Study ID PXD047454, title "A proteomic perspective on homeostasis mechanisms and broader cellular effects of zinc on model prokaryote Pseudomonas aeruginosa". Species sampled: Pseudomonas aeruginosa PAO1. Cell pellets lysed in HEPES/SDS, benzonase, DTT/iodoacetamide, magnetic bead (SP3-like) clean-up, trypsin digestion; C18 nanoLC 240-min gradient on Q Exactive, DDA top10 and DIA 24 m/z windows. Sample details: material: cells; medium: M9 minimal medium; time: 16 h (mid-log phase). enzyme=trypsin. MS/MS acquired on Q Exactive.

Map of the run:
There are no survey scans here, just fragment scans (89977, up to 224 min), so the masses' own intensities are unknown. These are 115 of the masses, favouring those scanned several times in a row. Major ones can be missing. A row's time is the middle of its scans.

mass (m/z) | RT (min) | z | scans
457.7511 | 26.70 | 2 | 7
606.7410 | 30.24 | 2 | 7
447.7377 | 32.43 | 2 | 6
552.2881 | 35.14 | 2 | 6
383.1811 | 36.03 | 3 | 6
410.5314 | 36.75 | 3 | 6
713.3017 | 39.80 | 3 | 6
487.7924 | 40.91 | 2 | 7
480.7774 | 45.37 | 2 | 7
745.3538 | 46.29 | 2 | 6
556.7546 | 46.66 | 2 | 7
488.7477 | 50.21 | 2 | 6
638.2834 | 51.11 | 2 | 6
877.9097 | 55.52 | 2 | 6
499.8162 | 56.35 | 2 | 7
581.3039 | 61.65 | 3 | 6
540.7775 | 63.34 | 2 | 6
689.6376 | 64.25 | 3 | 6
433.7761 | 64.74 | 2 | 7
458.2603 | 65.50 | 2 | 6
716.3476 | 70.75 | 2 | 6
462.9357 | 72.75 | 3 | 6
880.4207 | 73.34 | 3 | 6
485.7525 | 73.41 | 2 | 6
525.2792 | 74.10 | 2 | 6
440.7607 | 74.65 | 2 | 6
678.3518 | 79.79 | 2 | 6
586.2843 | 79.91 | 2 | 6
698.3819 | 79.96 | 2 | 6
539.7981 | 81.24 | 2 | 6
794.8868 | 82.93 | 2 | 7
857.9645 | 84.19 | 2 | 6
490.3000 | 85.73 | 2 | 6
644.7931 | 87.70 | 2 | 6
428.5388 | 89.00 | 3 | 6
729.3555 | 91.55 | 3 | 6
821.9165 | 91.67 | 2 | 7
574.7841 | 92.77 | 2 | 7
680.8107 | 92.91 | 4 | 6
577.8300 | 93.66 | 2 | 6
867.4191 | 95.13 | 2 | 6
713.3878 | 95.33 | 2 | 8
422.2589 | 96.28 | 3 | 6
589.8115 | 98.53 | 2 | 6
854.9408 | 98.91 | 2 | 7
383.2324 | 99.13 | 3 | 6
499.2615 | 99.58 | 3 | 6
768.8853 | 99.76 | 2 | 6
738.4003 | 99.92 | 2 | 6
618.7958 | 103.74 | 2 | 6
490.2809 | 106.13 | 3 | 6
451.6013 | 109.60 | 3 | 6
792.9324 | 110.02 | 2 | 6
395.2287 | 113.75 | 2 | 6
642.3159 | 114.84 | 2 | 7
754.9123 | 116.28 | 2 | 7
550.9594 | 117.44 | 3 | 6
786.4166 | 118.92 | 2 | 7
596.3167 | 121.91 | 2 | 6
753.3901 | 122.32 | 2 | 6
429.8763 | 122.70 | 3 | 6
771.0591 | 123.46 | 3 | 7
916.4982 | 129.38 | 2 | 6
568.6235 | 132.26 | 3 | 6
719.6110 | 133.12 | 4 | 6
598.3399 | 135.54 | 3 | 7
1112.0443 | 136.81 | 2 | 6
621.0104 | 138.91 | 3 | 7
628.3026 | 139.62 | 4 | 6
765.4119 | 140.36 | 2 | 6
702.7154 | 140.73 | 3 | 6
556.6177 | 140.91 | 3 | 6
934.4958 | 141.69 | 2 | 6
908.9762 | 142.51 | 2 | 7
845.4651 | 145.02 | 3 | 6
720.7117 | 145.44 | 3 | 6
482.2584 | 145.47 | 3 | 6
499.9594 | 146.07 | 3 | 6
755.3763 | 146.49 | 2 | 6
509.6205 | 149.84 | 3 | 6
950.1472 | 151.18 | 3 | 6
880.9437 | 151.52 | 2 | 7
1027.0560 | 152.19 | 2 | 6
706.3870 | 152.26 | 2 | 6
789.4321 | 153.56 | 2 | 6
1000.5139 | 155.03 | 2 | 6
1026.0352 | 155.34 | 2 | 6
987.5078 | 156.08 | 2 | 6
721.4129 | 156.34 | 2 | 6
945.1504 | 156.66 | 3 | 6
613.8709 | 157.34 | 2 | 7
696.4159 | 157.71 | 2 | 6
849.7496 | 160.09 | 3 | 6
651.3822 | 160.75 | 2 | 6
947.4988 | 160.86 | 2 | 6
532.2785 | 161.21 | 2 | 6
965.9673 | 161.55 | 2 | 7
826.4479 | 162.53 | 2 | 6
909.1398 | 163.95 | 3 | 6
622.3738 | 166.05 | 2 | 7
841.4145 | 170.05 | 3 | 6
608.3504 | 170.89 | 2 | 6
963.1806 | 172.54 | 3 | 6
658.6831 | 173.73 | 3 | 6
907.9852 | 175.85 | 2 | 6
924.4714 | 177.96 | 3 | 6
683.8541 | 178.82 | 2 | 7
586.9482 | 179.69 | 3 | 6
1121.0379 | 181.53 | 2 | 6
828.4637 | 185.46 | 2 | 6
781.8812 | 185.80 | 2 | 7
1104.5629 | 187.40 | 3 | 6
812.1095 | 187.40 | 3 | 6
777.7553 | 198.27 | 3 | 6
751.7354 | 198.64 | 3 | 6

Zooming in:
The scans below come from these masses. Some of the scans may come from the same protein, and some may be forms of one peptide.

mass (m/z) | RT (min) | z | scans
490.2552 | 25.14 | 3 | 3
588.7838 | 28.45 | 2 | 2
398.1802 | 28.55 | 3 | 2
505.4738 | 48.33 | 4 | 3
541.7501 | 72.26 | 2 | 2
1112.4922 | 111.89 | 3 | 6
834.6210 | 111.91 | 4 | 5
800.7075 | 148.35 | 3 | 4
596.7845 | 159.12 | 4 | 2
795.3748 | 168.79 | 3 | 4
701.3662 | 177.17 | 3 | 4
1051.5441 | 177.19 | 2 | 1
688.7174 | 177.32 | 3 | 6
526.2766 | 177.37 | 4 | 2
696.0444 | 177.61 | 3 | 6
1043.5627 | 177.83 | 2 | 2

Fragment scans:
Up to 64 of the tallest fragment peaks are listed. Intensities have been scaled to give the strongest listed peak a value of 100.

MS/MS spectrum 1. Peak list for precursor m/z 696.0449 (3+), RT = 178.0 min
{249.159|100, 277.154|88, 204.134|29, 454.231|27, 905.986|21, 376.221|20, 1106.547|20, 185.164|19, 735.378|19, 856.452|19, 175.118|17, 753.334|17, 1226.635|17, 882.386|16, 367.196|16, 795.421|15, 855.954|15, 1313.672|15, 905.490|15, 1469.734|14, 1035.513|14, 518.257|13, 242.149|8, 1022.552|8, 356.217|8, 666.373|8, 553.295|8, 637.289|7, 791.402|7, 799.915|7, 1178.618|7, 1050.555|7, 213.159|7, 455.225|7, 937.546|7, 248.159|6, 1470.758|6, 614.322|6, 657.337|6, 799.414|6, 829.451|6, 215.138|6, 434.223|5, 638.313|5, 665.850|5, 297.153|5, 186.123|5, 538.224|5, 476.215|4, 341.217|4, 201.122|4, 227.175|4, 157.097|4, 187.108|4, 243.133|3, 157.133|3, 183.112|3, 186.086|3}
Best candidate: unassigned

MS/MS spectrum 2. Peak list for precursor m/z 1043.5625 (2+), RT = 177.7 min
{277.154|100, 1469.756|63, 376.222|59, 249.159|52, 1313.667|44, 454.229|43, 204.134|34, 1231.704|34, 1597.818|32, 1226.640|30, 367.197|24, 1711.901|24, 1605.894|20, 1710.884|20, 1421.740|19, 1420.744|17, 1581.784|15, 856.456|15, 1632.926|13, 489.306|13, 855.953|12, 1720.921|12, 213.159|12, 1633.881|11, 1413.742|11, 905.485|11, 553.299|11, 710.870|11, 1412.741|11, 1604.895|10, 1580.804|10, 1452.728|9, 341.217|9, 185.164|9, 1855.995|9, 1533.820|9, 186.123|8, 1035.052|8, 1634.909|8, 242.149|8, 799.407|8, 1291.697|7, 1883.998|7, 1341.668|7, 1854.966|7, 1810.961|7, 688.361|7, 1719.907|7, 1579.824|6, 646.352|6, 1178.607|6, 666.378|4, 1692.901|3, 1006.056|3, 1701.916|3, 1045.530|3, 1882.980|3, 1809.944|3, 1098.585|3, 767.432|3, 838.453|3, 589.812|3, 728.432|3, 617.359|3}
Best candidate: no confident match

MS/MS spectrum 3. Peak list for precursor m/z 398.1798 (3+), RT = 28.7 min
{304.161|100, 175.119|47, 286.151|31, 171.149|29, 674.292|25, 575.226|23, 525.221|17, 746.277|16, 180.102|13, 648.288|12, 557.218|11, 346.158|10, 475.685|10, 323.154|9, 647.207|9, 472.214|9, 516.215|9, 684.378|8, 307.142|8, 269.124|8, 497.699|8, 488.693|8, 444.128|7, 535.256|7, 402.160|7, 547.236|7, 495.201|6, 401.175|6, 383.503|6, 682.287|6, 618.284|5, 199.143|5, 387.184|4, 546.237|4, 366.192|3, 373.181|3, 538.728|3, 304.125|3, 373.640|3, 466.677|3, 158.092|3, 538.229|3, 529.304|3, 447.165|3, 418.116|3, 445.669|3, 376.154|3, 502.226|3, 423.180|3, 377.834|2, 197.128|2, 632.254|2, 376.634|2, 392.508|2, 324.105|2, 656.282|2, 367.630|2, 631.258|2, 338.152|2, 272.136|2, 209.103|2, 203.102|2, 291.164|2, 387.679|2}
Best candidate: VVLEGHTDER plus a calcium ion in place of two protons (+37.947 Da), site not determined
Certainty: 90%
Assignments:
y1-NH3: 158.092
a2: 171.149
y1: 175.119
b2: 199.143
y2-H2O: 286.151
y2: 304.161
y6-H2O++: 367.630
y6++: 376.634
p-NH3+++: 392.508
y8-H2O++: 488.693
y8++: 497.699
y9-H2O++: 538.229
y9-H2O++ M+1: 538.728
y9++: 547.236

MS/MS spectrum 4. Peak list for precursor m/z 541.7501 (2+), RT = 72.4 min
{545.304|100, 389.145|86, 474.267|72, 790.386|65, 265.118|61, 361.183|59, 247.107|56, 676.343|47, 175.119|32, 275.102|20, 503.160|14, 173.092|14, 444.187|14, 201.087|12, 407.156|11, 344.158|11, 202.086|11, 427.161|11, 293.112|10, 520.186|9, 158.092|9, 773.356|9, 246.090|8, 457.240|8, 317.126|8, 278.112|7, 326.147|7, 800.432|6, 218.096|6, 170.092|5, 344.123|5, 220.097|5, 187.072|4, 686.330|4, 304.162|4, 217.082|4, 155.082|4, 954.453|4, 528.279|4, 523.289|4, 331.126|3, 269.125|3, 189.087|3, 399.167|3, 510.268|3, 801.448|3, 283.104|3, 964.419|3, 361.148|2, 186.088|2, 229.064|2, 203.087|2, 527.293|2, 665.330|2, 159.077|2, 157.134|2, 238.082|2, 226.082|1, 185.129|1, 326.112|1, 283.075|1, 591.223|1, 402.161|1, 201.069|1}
Best candidate: EYNMALGER
Certainty: 99%
Assignments:
int AL-CO: 157.134
y1-NH3: 158.092
int GE-CO: 159.077
y1: 175.119
int AL: 185.129
int GE: 187.072
int NM-CO: 218.096
int NM: 246.090
a2: 265.118
b2-H2O: 275.102
int YN: 278.112
b2: 293.112
y2: 304.162
int NMA: 317.126
y3-NH3: 344.158
y3: 361.183
b3-H2O: 389.145
b3: 407.156
y4-NH3: 457.240
y4: 474.267
b4-H2O: 520.186
y5-H2O: 527.293
y5-NH3: 528.279
y5: 545.304
b5-H2O: 591.223
y6: 676.343
y7-NH3: 773.356
y7: 790.386

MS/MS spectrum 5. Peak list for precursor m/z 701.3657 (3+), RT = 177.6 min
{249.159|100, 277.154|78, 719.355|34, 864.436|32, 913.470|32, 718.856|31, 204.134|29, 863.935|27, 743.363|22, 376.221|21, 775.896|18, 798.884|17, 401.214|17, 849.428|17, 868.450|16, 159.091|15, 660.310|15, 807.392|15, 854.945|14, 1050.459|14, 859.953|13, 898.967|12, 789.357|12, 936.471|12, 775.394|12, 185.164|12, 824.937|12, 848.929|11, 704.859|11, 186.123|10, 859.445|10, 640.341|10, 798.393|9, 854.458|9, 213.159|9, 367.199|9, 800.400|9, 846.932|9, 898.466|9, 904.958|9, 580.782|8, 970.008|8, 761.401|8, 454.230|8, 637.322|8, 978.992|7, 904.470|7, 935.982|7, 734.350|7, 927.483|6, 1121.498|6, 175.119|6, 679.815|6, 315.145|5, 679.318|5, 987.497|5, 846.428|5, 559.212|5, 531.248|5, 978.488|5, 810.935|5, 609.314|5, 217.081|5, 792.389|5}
Best candidate: YLVLQGVSPAQLELVSYGK + a calcium ion in place of two protons (+37.947 Da) (site open)
Certainty: 40%
Assignments:
int LV-CO: 185.164
y2-H2O: 186.123
y2: 204.134
int LV: 213.159
a2: 249.159
b2: 277.154
y3: 367.199
b3: 376.221
y4: 454.230
y17+++: 609.314
y14++: 743.363
y15-H2O++: 798.393
y15-NH3++: 798.884
y15++: 807.392
y16++: 863.935
y16++ M+1: 864.436
y17-H2O++: 904.470
y17-NH3++: 904.958
y17++: 913.470
y18++: 970.008

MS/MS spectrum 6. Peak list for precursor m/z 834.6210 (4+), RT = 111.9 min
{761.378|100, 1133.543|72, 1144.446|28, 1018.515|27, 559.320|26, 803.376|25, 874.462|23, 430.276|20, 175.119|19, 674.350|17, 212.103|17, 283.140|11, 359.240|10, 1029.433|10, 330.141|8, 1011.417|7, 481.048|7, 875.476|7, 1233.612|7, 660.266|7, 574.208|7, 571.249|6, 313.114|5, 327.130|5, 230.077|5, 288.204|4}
Best candidate: GGDASGEGANGGVDPNAGYGANSGAVDGSLSDEAALR
Certainty: 90%
Assignments:
y1: 175.119
int PN: 212.103
b3: 230.077
int PNA: 283.140
y2: 288.204
int DPN: 327.130
int GANS: 330.141
y3: 359.240
y4: 430.276
y5: 559.320
b7: 574.208
y6: 674.350
y7: 761.378
y8: 874.462
b13-H2O: 1011.417
y10: 1018.515
y11: 1133.543
b14: 1144.446

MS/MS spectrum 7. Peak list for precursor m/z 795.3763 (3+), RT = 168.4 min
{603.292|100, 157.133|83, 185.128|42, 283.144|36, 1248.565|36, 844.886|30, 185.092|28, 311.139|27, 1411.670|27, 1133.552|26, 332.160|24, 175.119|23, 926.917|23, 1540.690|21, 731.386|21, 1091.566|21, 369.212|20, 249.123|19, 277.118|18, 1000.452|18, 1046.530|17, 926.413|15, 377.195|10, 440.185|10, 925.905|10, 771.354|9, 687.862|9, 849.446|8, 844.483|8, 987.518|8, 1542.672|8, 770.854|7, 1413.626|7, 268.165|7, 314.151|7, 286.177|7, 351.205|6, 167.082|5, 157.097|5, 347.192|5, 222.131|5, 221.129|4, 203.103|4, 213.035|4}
Best candidate: AITTFYFEYDSSDLKPEAMR
Certainty: 99%
Assignments:
a2: 157.133
y1: 175.119
int TT-H2O: 185.092
b2: 185.128
int TT: 203.103
int TF-CO: 221.129
int TF: 249.123
b3-H2O: 268.165
int FE: 277.118
int FY-CO: 283.144
b3: 286.177
int FY: 311.139
b4-H2O: 369.212
y3: 377.195
int YFE: 440.185
y5: 603.292
y6: 731.386
y13++: 770.854
y13++ M+1: 771.354
y7: 844.483
y15++: 925.905
y15++ M+1: 926.413
y15++ M+2: 926.917
y9: 1046.530
y10: 1133.552
y11: 1248.565
y12: 1411.670
y13: 1540.690

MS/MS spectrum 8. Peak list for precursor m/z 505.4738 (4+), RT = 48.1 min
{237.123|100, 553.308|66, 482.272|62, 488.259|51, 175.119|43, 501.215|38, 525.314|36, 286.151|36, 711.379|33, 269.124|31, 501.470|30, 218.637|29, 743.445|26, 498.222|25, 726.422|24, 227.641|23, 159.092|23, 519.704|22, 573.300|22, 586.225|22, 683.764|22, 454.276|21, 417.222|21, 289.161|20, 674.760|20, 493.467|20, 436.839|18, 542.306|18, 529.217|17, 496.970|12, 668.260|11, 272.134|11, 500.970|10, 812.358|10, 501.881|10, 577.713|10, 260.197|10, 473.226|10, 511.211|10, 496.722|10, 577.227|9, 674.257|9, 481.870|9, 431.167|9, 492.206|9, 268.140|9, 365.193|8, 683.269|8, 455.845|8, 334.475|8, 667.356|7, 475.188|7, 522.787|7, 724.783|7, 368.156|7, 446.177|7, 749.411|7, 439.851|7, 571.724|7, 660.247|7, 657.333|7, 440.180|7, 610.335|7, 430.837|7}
Best candidate: ERPVATGHDEQSWAQNR with a calcium ion in place of two protons (+37.947 Da) (unlocalised)
Certainty: 90%
Assignments:
imm. W: 159.092
y1: 175.119
b2-H2O: 268.140
b2-NH3: 269.124
y2-NH3: 272.134
b2: 286.151
y2: 289.161
b9+++: 334.475
b3-H2O: 365.193
y3: 417.222
y10+++: 436.839
a4: 454.276
y11+++: 455.845
b4: 482.272
y4: 488.259
b9-H2O++: 492.206
p-H2O++++: 500.970
b9++: 501.215
b13+++: 511.211
a5: 525.314
b5: 553.308
y9-H2O++: 577.227
y9-NH3++: 577.713
y9++: 586.225
y11-H2O++: 674.257
y11-NH3++: 674.760
y11++: 683.269
b7: 711.379
y12-H2O++: 724.783

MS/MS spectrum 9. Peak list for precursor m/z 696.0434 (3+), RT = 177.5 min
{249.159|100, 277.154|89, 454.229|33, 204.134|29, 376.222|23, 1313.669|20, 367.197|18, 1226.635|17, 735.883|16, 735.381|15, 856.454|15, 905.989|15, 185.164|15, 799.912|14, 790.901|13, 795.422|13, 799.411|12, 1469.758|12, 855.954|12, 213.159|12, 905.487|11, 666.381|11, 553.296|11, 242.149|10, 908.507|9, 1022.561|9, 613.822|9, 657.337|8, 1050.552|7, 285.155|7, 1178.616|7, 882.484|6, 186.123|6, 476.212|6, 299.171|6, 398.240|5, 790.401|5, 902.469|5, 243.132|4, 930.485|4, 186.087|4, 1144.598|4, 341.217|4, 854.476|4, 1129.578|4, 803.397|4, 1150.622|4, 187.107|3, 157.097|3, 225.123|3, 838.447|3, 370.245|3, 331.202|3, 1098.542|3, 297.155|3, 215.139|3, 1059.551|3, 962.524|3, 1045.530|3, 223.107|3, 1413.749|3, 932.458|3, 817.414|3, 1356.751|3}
Best candidate: none found

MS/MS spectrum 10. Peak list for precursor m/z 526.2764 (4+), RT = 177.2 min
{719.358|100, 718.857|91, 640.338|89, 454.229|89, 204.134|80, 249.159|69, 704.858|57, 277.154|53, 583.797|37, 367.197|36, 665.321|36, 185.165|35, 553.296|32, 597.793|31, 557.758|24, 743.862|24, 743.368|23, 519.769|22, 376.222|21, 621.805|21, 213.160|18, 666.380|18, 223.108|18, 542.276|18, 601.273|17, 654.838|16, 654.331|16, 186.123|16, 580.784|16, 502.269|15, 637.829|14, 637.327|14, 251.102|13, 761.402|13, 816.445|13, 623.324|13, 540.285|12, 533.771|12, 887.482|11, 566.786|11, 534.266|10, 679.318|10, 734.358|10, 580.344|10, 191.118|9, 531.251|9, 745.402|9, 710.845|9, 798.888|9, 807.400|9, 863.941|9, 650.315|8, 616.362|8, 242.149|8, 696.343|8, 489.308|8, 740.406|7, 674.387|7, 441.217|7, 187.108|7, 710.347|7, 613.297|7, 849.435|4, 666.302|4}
Best candidate: YLVLQGVSPAQLELVSYGK + a calcium ion in place of two protons (+37.947 Da) (site open)
Certainty: 90%
Assignments:
y2-H2O: 186.123
y2-NH3: 187.108
y2: 204.134
a2: 249.159
b2: 277.154
y3: 367.197
b3: 376.222
y4: 454.229
b4: 489.308
y5: 553.296
y11-NH3++: 613.297
y11++: 621.805
y12++: 665.321
y6: 666.380
b6: 674.387
y14-H2O++: 734.358
y14++: 743.368
y15-NH3++: 798.888
y15++: 807.400
y16++: 863.941

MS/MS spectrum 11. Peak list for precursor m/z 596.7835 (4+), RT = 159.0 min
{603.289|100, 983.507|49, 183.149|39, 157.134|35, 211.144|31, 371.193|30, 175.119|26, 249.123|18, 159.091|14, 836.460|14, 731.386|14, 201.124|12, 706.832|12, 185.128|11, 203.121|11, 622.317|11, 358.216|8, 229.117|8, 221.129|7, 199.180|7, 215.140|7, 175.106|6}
Same neutral mass as scan 7, in a different charge state, but 9 min earlier. The peaks in common include scan 7's b2, y1, y5 and y6.
Best candidate: AITTFYFEYDSSDLKPEAMR
Certainty: 60%
Assignments:
a2: 157.134
y1: 175.119
b2: 185.128
y5: 603.289
y6: 731.386

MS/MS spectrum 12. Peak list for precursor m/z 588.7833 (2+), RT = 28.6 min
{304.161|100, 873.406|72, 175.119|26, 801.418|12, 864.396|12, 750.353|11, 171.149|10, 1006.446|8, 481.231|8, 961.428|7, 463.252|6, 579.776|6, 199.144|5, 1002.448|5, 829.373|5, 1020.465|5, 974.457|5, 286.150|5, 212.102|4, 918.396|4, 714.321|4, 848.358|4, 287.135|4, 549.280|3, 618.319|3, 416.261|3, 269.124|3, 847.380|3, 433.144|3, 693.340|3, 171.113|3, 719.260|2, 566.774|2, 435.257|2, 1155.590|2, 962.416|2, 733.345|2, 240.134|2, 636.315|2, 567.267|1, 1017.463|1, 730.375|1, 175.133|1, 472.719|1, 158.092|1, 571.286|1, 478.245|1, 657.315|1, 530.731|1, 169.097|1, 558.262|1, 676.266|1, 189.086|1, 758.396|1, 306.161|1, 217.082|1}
Best candidate: no peptide assigned

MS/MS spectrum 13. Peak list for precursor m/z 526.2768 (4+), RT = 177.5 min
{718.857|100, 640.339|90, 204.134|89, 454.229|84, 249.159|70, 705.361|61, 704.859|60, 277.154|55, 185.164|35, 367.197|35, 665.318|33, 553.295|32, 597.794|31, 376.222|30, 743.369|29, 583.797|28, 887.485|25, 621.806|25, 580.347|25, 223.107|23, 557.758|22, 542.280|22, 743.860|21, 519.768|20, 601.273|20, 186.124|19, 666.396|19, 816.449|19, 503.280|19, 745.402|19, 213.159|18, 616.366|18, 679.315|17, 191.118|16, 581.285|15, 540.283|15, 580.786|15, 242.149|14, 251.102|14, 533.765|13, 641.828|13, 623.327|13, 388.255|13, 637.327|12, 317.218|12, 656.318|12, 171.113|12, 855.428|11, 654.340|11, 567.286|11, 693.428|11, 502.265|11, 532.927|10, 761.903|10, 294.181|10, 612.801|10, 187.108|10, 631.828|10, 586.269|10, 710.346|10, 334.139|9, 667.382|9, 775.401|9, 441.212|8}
Same precursor as scan 10 and at about the same time. Shared peaks include that scan's b3, y2, y3, y4, y5, y11++, y12++ and y14++.
Best candidate: YLVLQGVSPAQLELVSYGK and a calcium ion in place of two protons (+37.947 Da), position not fixed by the fragments
Certainty: 90%
Assignments:
y2-H2O: 186.124
y2-NH3: 187.108
y2: 204.134
a2: 249.159
b2: 277.154
y3: 367.197
b3: 376.222
y4: 454.229
y5: 553.295
y11-H2O++: 612.801
y11++: 621.806
y12-H2O++: 656.318
y12++: 665.318
y14++: 743.369
y16-NH3++: 855.428

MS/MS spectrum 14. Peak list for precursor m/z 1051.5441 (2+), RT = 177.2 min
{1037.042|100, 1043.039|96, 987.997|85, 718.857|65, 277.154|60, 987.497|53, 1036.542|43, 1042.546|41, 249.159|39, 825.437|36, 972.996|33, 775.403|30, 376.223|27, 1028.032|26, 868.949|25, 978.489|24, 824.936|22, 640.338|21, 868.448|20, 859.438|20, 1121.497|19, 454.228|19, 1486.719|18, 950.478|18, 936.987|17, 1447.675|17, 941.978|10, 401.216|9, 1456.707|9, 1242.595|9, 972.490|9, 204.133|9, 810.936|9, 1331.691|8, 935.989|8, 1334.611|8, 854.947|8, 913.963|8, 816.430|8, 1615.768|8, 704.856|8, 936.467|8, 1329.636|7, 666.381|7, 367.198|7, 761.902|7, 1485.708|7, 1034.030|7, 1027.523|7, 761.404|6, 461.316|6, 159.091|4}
Same neutral mass as scan 10, at another charge and at about the same time. Shared peaks include scan 10's b2, b3, y2, y3, y4 and y6.
Best candidate: YLVLQGVSPAQLELVSYGK, carrying a calcium ion in place of two protons (+37.947 Da) at an undetermined site
Certainty: 90%
Assignments:
y2: 204.133
a2: 249.159
b2: 277.154
y3: 367.198
b3: 376.223
y4: 454.228
y6: 666.381
p-H2O++: 1042.546
p-NH3++: 1043.039
y11: 1242.595
y12: 1329.636
y14: 1485.708

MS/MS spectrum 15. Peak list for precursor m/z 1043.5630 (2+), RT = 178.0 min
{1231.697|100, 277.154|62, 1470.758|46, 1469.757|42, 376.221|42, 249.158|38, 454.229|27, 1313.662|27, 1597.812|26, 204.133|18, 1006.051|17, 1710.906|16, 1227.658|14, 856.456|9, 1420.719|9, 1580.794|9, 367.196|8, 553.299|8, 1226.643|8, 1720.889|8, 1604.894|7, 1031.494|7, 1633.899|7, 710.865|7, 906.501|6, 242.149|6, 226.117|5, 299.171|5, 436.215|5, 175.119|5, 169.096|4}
Compared with scan 14, this peptide measures about 15.96 Da lighter. Recurring here: scan 14's b2, b3, y2, y3 and y4. Shifted by that mass: scan 14's y11 to 1226.643, y12 to 1313.662, y14 to 1469.757.
Best candidate: YLVLQGVSPAQLELVSYGK plus a sodium ion in place of a proton (+21.982 Da), site not determined
Certainty: 90%
Assignments:
int PA: 169.096
y2: 204.133
int LQ: 242.149
a2: 249.158
b2: 277.154
int LQG: 299.171
y3: 367.196
b3: 376.221
y4-H2O: 436.215
y4: 454.229
y5: 553.299
y11: 1226.643
y12: 1313.662
y14: 1469.757
y14 M+1: 1470.758
y15-NH3: 1580.794
y15: 1597.812
y16: 1710.906

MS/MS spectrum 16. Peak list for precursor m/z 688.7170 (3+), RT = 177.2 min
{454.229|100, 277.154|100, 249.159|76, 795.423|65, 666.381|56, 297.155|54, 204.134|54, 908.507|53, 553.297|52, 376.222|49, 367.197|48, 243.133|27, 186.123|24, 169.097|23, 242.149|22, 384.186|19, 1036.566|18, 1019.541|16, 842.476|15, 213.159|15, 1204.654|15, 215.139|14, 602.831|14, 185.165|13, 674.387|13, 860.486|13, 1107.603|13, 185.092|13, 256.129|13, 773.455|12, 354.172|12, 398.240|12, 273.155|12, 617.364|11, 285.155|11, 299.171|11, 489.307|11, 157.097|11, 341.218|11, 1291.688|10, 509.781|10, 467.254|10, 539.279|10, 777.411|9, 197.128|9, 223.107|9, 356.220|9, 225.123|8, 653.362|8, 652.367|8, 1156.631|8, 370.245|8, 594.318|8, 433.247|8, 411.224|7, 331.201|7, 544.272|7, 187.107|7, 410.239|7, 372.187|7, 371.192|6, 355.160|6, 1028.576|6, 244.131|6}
Against scan 15, the neutral mass is about 21.98 Da lighter. Shared peaks include that scan's b2, b3, y2, y3, y4 and y5. Moved by the same mass: scan 15's y11 to 1204.654, y12 to 1291.688.
Best candidate: YLVLQGVSPAQLELVSYGK
Certainty: 99%
Assignments:
int GV: 157.097
int PA: 169.097
int SP: 185.092
int LV-CO: 185.165
y2-H2O: 186.123
y2-NH3: 187.107
y2: 204.134
int LV: 213.159
int LE-CO: 215.139
int LE-H2O: 225.123
int LQ: 242.149
int LE: 243.133
int GVS: 244.131
a2: 249.159
int SPA: 256.129
b2: 277.154
int QGV: 285.155
int PAQ: 297.155
int LQG: 299.171
int VLQ: 341.218
int LEL: 356.220
y3: 367.197
int QLE: 371.192
int QGVS: 372.187
b3: 376.222
int SPAQ: 384.186
int VLQG: 398.240
int PAQL: 410.239
y4: 454.229
b4: 489.307
y9-H2O++: 509.781
int PAQLE: 539.279
y5: 553.297
y11-NH3++: 594.318
y11++: 602.831
b5: 617.364
int PAQLEL: 652.367
y6: 666.381
b6: 674.387
b7: 773.455
y7-H2O: 777.411
y7: 795.423
b8-H2O: 842.476
b8: 860.486
y8: 908.507
y9-NH3: 1019.541
b10: 1028.576
y9: 1036.566
y10: 1107.603
b11: 1156.631
y11: 1204.654
y12: 1291.688

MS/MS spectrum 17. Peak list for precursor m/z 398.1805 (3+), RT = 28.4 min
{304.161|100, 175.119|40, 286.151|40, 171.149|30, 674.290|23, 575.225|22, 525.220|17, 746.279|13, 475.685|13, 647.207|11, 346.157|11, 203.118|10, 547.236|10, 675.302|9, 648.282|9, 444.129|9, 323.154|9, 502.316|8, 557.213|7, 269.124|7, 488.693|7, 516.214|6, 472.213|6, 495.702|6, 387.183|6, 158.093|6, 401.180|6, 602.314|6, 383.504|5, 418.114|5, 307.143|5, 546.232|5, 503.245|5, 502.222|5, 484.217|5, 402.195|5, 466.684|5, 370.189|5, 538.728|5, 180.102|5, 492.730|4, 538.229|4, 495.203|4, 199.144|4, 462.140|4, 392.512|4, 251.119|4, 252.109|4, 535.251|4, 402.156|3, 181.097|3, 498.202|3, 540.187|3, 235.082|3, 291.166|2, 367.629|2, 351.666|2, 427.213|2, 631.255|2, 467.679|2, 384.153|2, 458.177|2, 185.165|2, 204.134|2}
Best candidate: VVLEGHTDER with a calcium ion in place of two protons (+37.947 Da); the site is not settled
Certainty: 30%
Assignments:
y1-NH3: 158.093
a2: 171.149
y1: 175.119
b2: 199.144
y4-NH3++: 252.109
y2-H2O: 286.151
y2: 304.161
p-NH3+++: 392.512
y3-H2O: 401.180
y3-NH3: 402.156
y8-H2O++: 488.693
y4-H2O: 502.222
y9-H2O++: 538.229
y9-NH3++: 538.728
y9++: 547.236

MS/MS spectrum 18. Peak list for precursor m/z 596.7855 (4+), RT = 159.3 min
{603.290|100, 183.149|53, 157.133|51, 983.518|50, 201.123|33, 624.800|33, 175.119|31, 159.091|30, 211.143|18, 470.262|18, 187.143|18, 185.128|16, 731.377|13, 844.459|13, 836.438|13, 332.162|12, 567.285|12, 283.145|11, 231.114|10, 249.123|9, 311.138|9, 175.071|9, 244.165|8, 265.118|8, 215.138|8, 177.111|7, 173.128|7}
Same neutral mass as scan 7, in a different charge state, but 9 min earlier. Shared peaks include that scan's b2, y1, y5 and y6.
Best candidate: AITTFYFEYDSSDLKPEAMR
Certainty: 90%
Assignments:
a2: 157.133
int SS: 175.071
y1: 175.119
b2: 185.128
int IT-CO: 187.143
int IT: 215.138
int TF-H2O: 231.114
int TF: 249.123
int FY-CO: 283.145
int FY: 311.138
y10++: 567.285
y5: 603.290
y11++: 624.800
y6: 731.377
y7: 844.459

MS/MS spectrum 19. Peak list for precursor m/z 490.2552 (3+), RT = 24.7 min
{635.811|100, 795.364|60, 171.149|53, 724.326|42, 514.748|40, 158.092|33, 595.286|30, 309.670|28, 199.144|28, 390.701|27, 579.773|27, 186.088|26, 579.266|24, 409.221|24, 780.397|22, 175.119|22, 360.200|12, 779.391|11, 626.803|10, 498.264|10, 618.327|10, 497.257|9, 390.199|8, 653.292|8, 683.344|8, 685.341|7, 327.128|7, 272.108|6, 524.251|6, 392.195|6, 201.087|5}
Compared with scan 3, this peptide measures about 276.23 Da heavier. The peaks in common include scan 3's b2 and y1. Shifted by that mass, divided by the ion's charge: scan 3's y6++ to 514.748 (y9++ here), y8++ to 635.811 (y11++ here), y9++ to 685.341 (y12++ here).
Best candidate: VVLEGHTDERGTR
Certainty: 99%
Assignments:
y1-NH3: 158.092
a2: 171.149
y1: 175.119
b2: 199.144
y5++: 309.670
y9++: 514.748
y10++: 579.266
y10++ M+1: 579.773
y5: 618.327
y11-H2O++: 626.803
y11++: 635.811
y12++: 685.341
Looks chimeric with: NAAEADAYR, 2+, precursor 490.73. Ions: b2 186.088, y3 409.221, y5 595.286, y6 724.326, y7 795.364

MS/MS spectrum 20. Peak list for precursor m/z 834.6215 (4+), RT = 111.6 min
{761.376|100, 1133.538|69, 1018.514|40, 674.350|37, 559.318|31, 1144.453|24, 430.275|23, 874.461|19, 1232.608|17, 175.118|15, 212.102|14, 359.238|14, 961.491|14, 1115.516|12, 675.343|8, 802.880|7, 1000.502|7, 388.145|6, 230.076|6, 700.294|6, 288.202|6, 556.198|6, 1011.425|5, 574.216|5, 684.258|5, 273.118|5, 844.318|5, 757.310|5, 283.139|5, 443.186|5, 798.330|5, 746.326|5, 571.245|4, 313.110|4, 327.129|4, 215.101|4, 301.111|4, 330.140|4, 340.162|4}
The same precursor as scan 6 and at about the same time. Shared peaks include scan 6's y3, y4, y5, y6, y7, y8, y10 and y11.
Best candidate: GGDASGEGANGGVDPNAGYGANSGAVDGSLSDEAALR
Certainty: 90%
Assignments:
y1: 175.118
int PN: 212.102
int VD: 215.101
b3: 230.076
a4: 273.118
int PNA: 283.139
y2: 288.202
b4: 301.111
int DPN: 327.129
int GANS: 330.140
int PNAG: 340.162
y3: 359.238
b5: 388.145
y4: 430.275
b7-H2O: 556.198
y5: 559.318
y6: 674.350
b9-H2O: 684.258
y7: 761.376
y8: 874.461
y9: 961.491
y10-H2O: 1000.502
y10: 1018.514
y11: 1133.538
b14: 1144.453
y12: 1232.608

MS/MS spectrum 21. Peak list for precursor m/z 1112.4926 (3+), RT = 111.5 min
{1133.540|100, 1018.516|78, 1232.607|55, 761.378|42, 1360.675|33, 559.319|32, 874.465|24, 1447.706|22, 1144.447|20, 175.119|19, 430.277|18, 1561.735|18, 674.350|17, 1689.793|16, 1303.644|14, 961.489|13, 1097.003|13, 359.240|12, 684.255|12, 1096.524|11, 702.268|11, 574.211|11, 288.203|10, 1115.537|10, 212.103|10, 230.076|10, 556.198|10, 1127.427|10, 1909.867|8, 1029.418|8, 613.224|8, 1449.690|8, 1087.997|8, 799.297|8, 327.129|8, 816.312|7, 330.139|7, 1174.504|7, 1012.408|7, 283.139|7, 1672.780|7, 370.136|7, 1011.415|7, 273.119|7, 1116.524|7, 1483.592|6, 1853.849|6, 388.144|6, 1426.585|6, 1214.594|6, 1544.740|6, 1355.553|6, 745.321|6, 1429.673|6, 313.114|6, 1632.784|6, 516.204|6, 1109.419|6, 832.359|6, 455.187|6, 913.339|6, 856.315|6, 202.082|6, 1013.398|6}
Same neutral mass as scan 20, in a different charge state and at about the same time. Shared peaks include that scan's y5, y6, y7, y8, y9, y10, y11 and y12.
Best candidate: GGDASGEGANGGVDPNAGYGANSGAVDGSLSDEAALR
Certainty: 99%
Assignments:
y1: 175.119
a3: 202.082
int PN: 212.103
b3: 230.076
int ANS: 273.119
int PNA: 283.139
y2: 288.203
int DPN: 327.129
int GANS: 330.139
y3: 359.240
b5-H2O: 370.136
b5: 388.144
y4: 430.277
b7-H2O: 556.198
y5: 559.319
b7: 574.211
b8-H2O: 613.224
y6: 674.350
b9-H2O: 684.255
b9: 702.268
y7: 761.378
b10-NH3: 799.297
b10: 816.312
b11-NH3: 856.315
y8: 874.465
b12-NH3: 913.339
y9: 961.489
b13-H2O: 1011.415
b13-NH3: 1012.408
y10: 1018.516
b13: 1029.418
y23-NH3++: 1087.997
y23++: 1096.524
y11-H2O: 1115.537
y11-NH3: 1116.524
b14-NH3: 1127.427
y11: 1133.540
b14: 1144.447
y12-H2O: 1214.594
y12: 1232.607
y13: 1303.644
b16: 1355.553
y14: 1360.675
b17: 1426.585
y15-H2O: 1429.673
y15: 1447.706
b18: 1483.592
y16-NH3: 1544.740
y16: 1561.735
y17: 1632.784
y18-NH3: 1672.780
y18: 1689.793
y20: 1909.867

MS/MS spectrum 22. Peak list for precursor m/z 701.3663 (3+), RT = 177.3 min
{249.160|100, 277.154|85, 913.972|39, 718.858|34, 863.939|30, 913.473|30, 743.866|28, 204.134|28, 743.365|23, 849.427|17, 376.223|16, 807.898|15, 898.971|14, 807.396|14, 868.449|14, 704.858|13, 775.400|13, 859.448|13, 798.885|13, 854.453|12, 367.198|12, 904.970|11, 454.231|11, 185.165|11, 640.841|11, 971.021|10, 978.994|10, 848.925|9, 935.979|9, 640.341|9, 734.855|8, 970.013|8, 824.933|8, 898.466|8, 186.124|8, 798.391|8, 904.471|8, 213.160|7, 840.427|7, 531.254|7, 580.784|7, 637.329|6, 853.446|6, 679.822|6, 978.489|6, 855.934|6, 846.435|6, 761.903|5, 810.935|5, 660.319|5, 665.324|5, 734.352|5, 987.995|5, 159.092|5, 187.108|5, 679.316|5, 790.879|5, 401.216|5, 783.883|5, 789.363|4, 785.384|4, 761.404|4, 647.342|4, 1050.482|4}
The same neutral mass as scan 10, in a different charge state and at about the same time. Shared peaks include that scan's b3, y2, y3, y4, y12++, y14++, y15++ and y16++.
Best candidate: YLVLQGVSPAQLELVSYGK + a calcium ion in place of two protons (+37.947 Da) (site open)
Certainty: 90%
Assignments:
int LV-CO: 185.165
y2-H2O: 186.124
y2-NH3: 187.108
y2: 204.134
int LV: 213.160
a2: 249.160
b2: 277.154
y3: 367.198
b3: 376.223
y4: 454.231
y12++: 665.324
y14-NH3++: 734.855
y14++: 743.365
y14++ M+1: 743.866
y15-H2O++: 798.391
y15-NH3++: 798.885
y15++: 807.396
y15++ M+1: 807.898
y16++: 863.939
y17-H2O++: 904.471
y17-H2O++ M+1: 904.970
y17++: 913.473
y17++ M+1: 913.972
y18++: 970.013

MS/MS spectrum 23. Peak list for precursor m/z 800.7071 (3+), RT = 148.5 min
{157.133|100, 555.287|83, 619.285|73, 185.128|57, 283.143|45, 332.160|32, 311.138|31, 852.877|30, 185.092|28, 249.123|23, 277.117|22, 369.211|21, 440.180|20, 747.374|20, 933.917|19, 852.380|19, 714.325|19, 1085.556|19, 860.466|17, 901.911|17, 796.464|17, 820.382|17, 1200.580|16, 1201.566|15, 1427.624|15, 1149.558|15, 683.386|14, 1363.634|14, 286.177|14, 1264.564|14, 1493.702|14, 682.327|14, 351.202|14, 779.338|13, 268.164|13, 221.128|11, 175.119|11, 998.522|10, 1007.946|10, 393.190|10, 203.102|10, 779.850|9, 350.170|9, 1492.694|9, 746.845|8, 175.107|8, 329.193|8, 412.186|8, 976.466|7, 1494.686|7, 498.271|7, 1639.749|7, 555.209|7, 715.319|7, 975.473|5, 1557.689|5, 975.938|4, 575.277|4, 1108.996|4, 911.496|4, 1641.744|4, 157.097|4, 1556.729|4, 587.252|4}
Compared with scan 18, this peptide measures about 15.99 Da heavier. Shared peaks include that scan's b2 and y1. Shifted by that mass, divided by the ion's charge: that scan's y5 to 619.285, y6 to 747.374, y7 to 860.466, y10++ to 575.277.
Best candidate: AITTFYFEYDSSDLKPEAM(ox)R
Certainty: 99%
Assignments:
a2: 157.133
y1: 175.119
b2: 185.128
b3-H2O: 268.164
b3: 286.177
y3-CH4SO: 329.193
int TTF-H2O: 332.160
int TTF: 350.170
b4-H2O: 369.211
y3: 393.190
int TFY: 412.186
int YFE: 440.180
int FEYD: 555.209
y5-CH4SO: 555.287
y10++: 575.277
int FYFE: 587.252
y5: 619.285
y12-CH4SO++: 682.327
y6-CH4SO: 683.386
y12++: 714.325
y6: 747.374
y7-CH4SO: 796.464
y14-CH4SO++: 820.382
y14++: 852.380
y14++ M+1: 852.877
y7: 860.466
y15-CH4SO++: 901.911
y8-CH4SO: 911.496
y15++: 933.917
y9-CH4SO: 998.522
y10-CH4SO: 1085.556
y10: 1149.558
y11-CH4SO: 1200.580
y11: 1264.564
y12: 1427.624
y13-CH4SO: 1492.694
y13-CH4SO M+1: 1493.702
y14-CH4SO: 1639.749

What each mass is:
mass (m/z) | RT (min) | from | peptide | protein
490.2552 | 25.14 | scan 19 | VVLEGHTDERGTR | pal
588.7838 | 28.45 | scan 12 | unlabelled | -
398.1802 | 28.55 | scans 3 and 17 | VVLEGHTDER and a calcium ion in place of two protons (+37.947 Da), position not fixed by the fragments | pal
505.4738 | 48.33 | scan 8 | ERPVATGHDEQSWAQNR with a calcium ion in place of two protons (+37.947 Da) (unlocalised) | pal
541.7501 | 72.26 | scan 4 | EYNMALGER | pal
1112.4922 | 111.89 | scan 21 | GGDASGEGANGGVDPNAGYGANSGAVDGSLSDEAALR | pal
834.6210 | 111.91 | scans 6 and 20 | GGDASGEGANGGVDPNAGYGANSGAVDGSLSDEAALR | pal
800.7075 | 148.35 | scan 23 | AITTFYFEYDSSDLKPEAM(ox)R | pal
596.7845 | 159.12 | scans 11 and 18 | AITTFYFEYDSSDLKPEAMR | pal
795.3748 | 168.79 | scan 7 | AITTFYFEYDSSDLKPEAMR | pal
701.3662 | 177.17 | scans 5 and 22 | YLVLQGVSPAQLELVSYGK and a calcium ion in place of two protons (+37.947 Da), position not fixed by the fragments | pal
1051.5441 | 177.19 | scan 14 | YLVLQGVSPAQLELVSYGK plus a calcium ion in place of two protons (+37.947 Da), site not determined | pal
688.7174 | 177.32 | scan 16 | YLVLQGVSPAQLELVSYGK | pal
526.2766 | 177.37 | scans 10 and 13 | YLVLQGVSPAQLELVSYGK with a calcium ion in place of two protons (+37.947 Da); the site is not settled | pal
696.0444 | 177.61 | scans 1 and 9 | unlabelled | -
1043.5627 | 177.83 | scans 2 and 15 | YLVLQGVSPAQLELVSYGK with a sodium ion in place of a proton (+21.982 Da); the site is not settled | pal

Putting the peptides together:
- Scans 3, 4, 6, 7, 8, 10, 13, 14, 15, 16, 18, 19, 20, 21, 22 and 23: 7 peptides of Peptidoglycan-associated lipoprotein (pal, Q9I4Z4). These scans cover residues 26-82, 98-119 and 127-162 of its 168 residues. Scans 5, 11 and 17 may belong here too.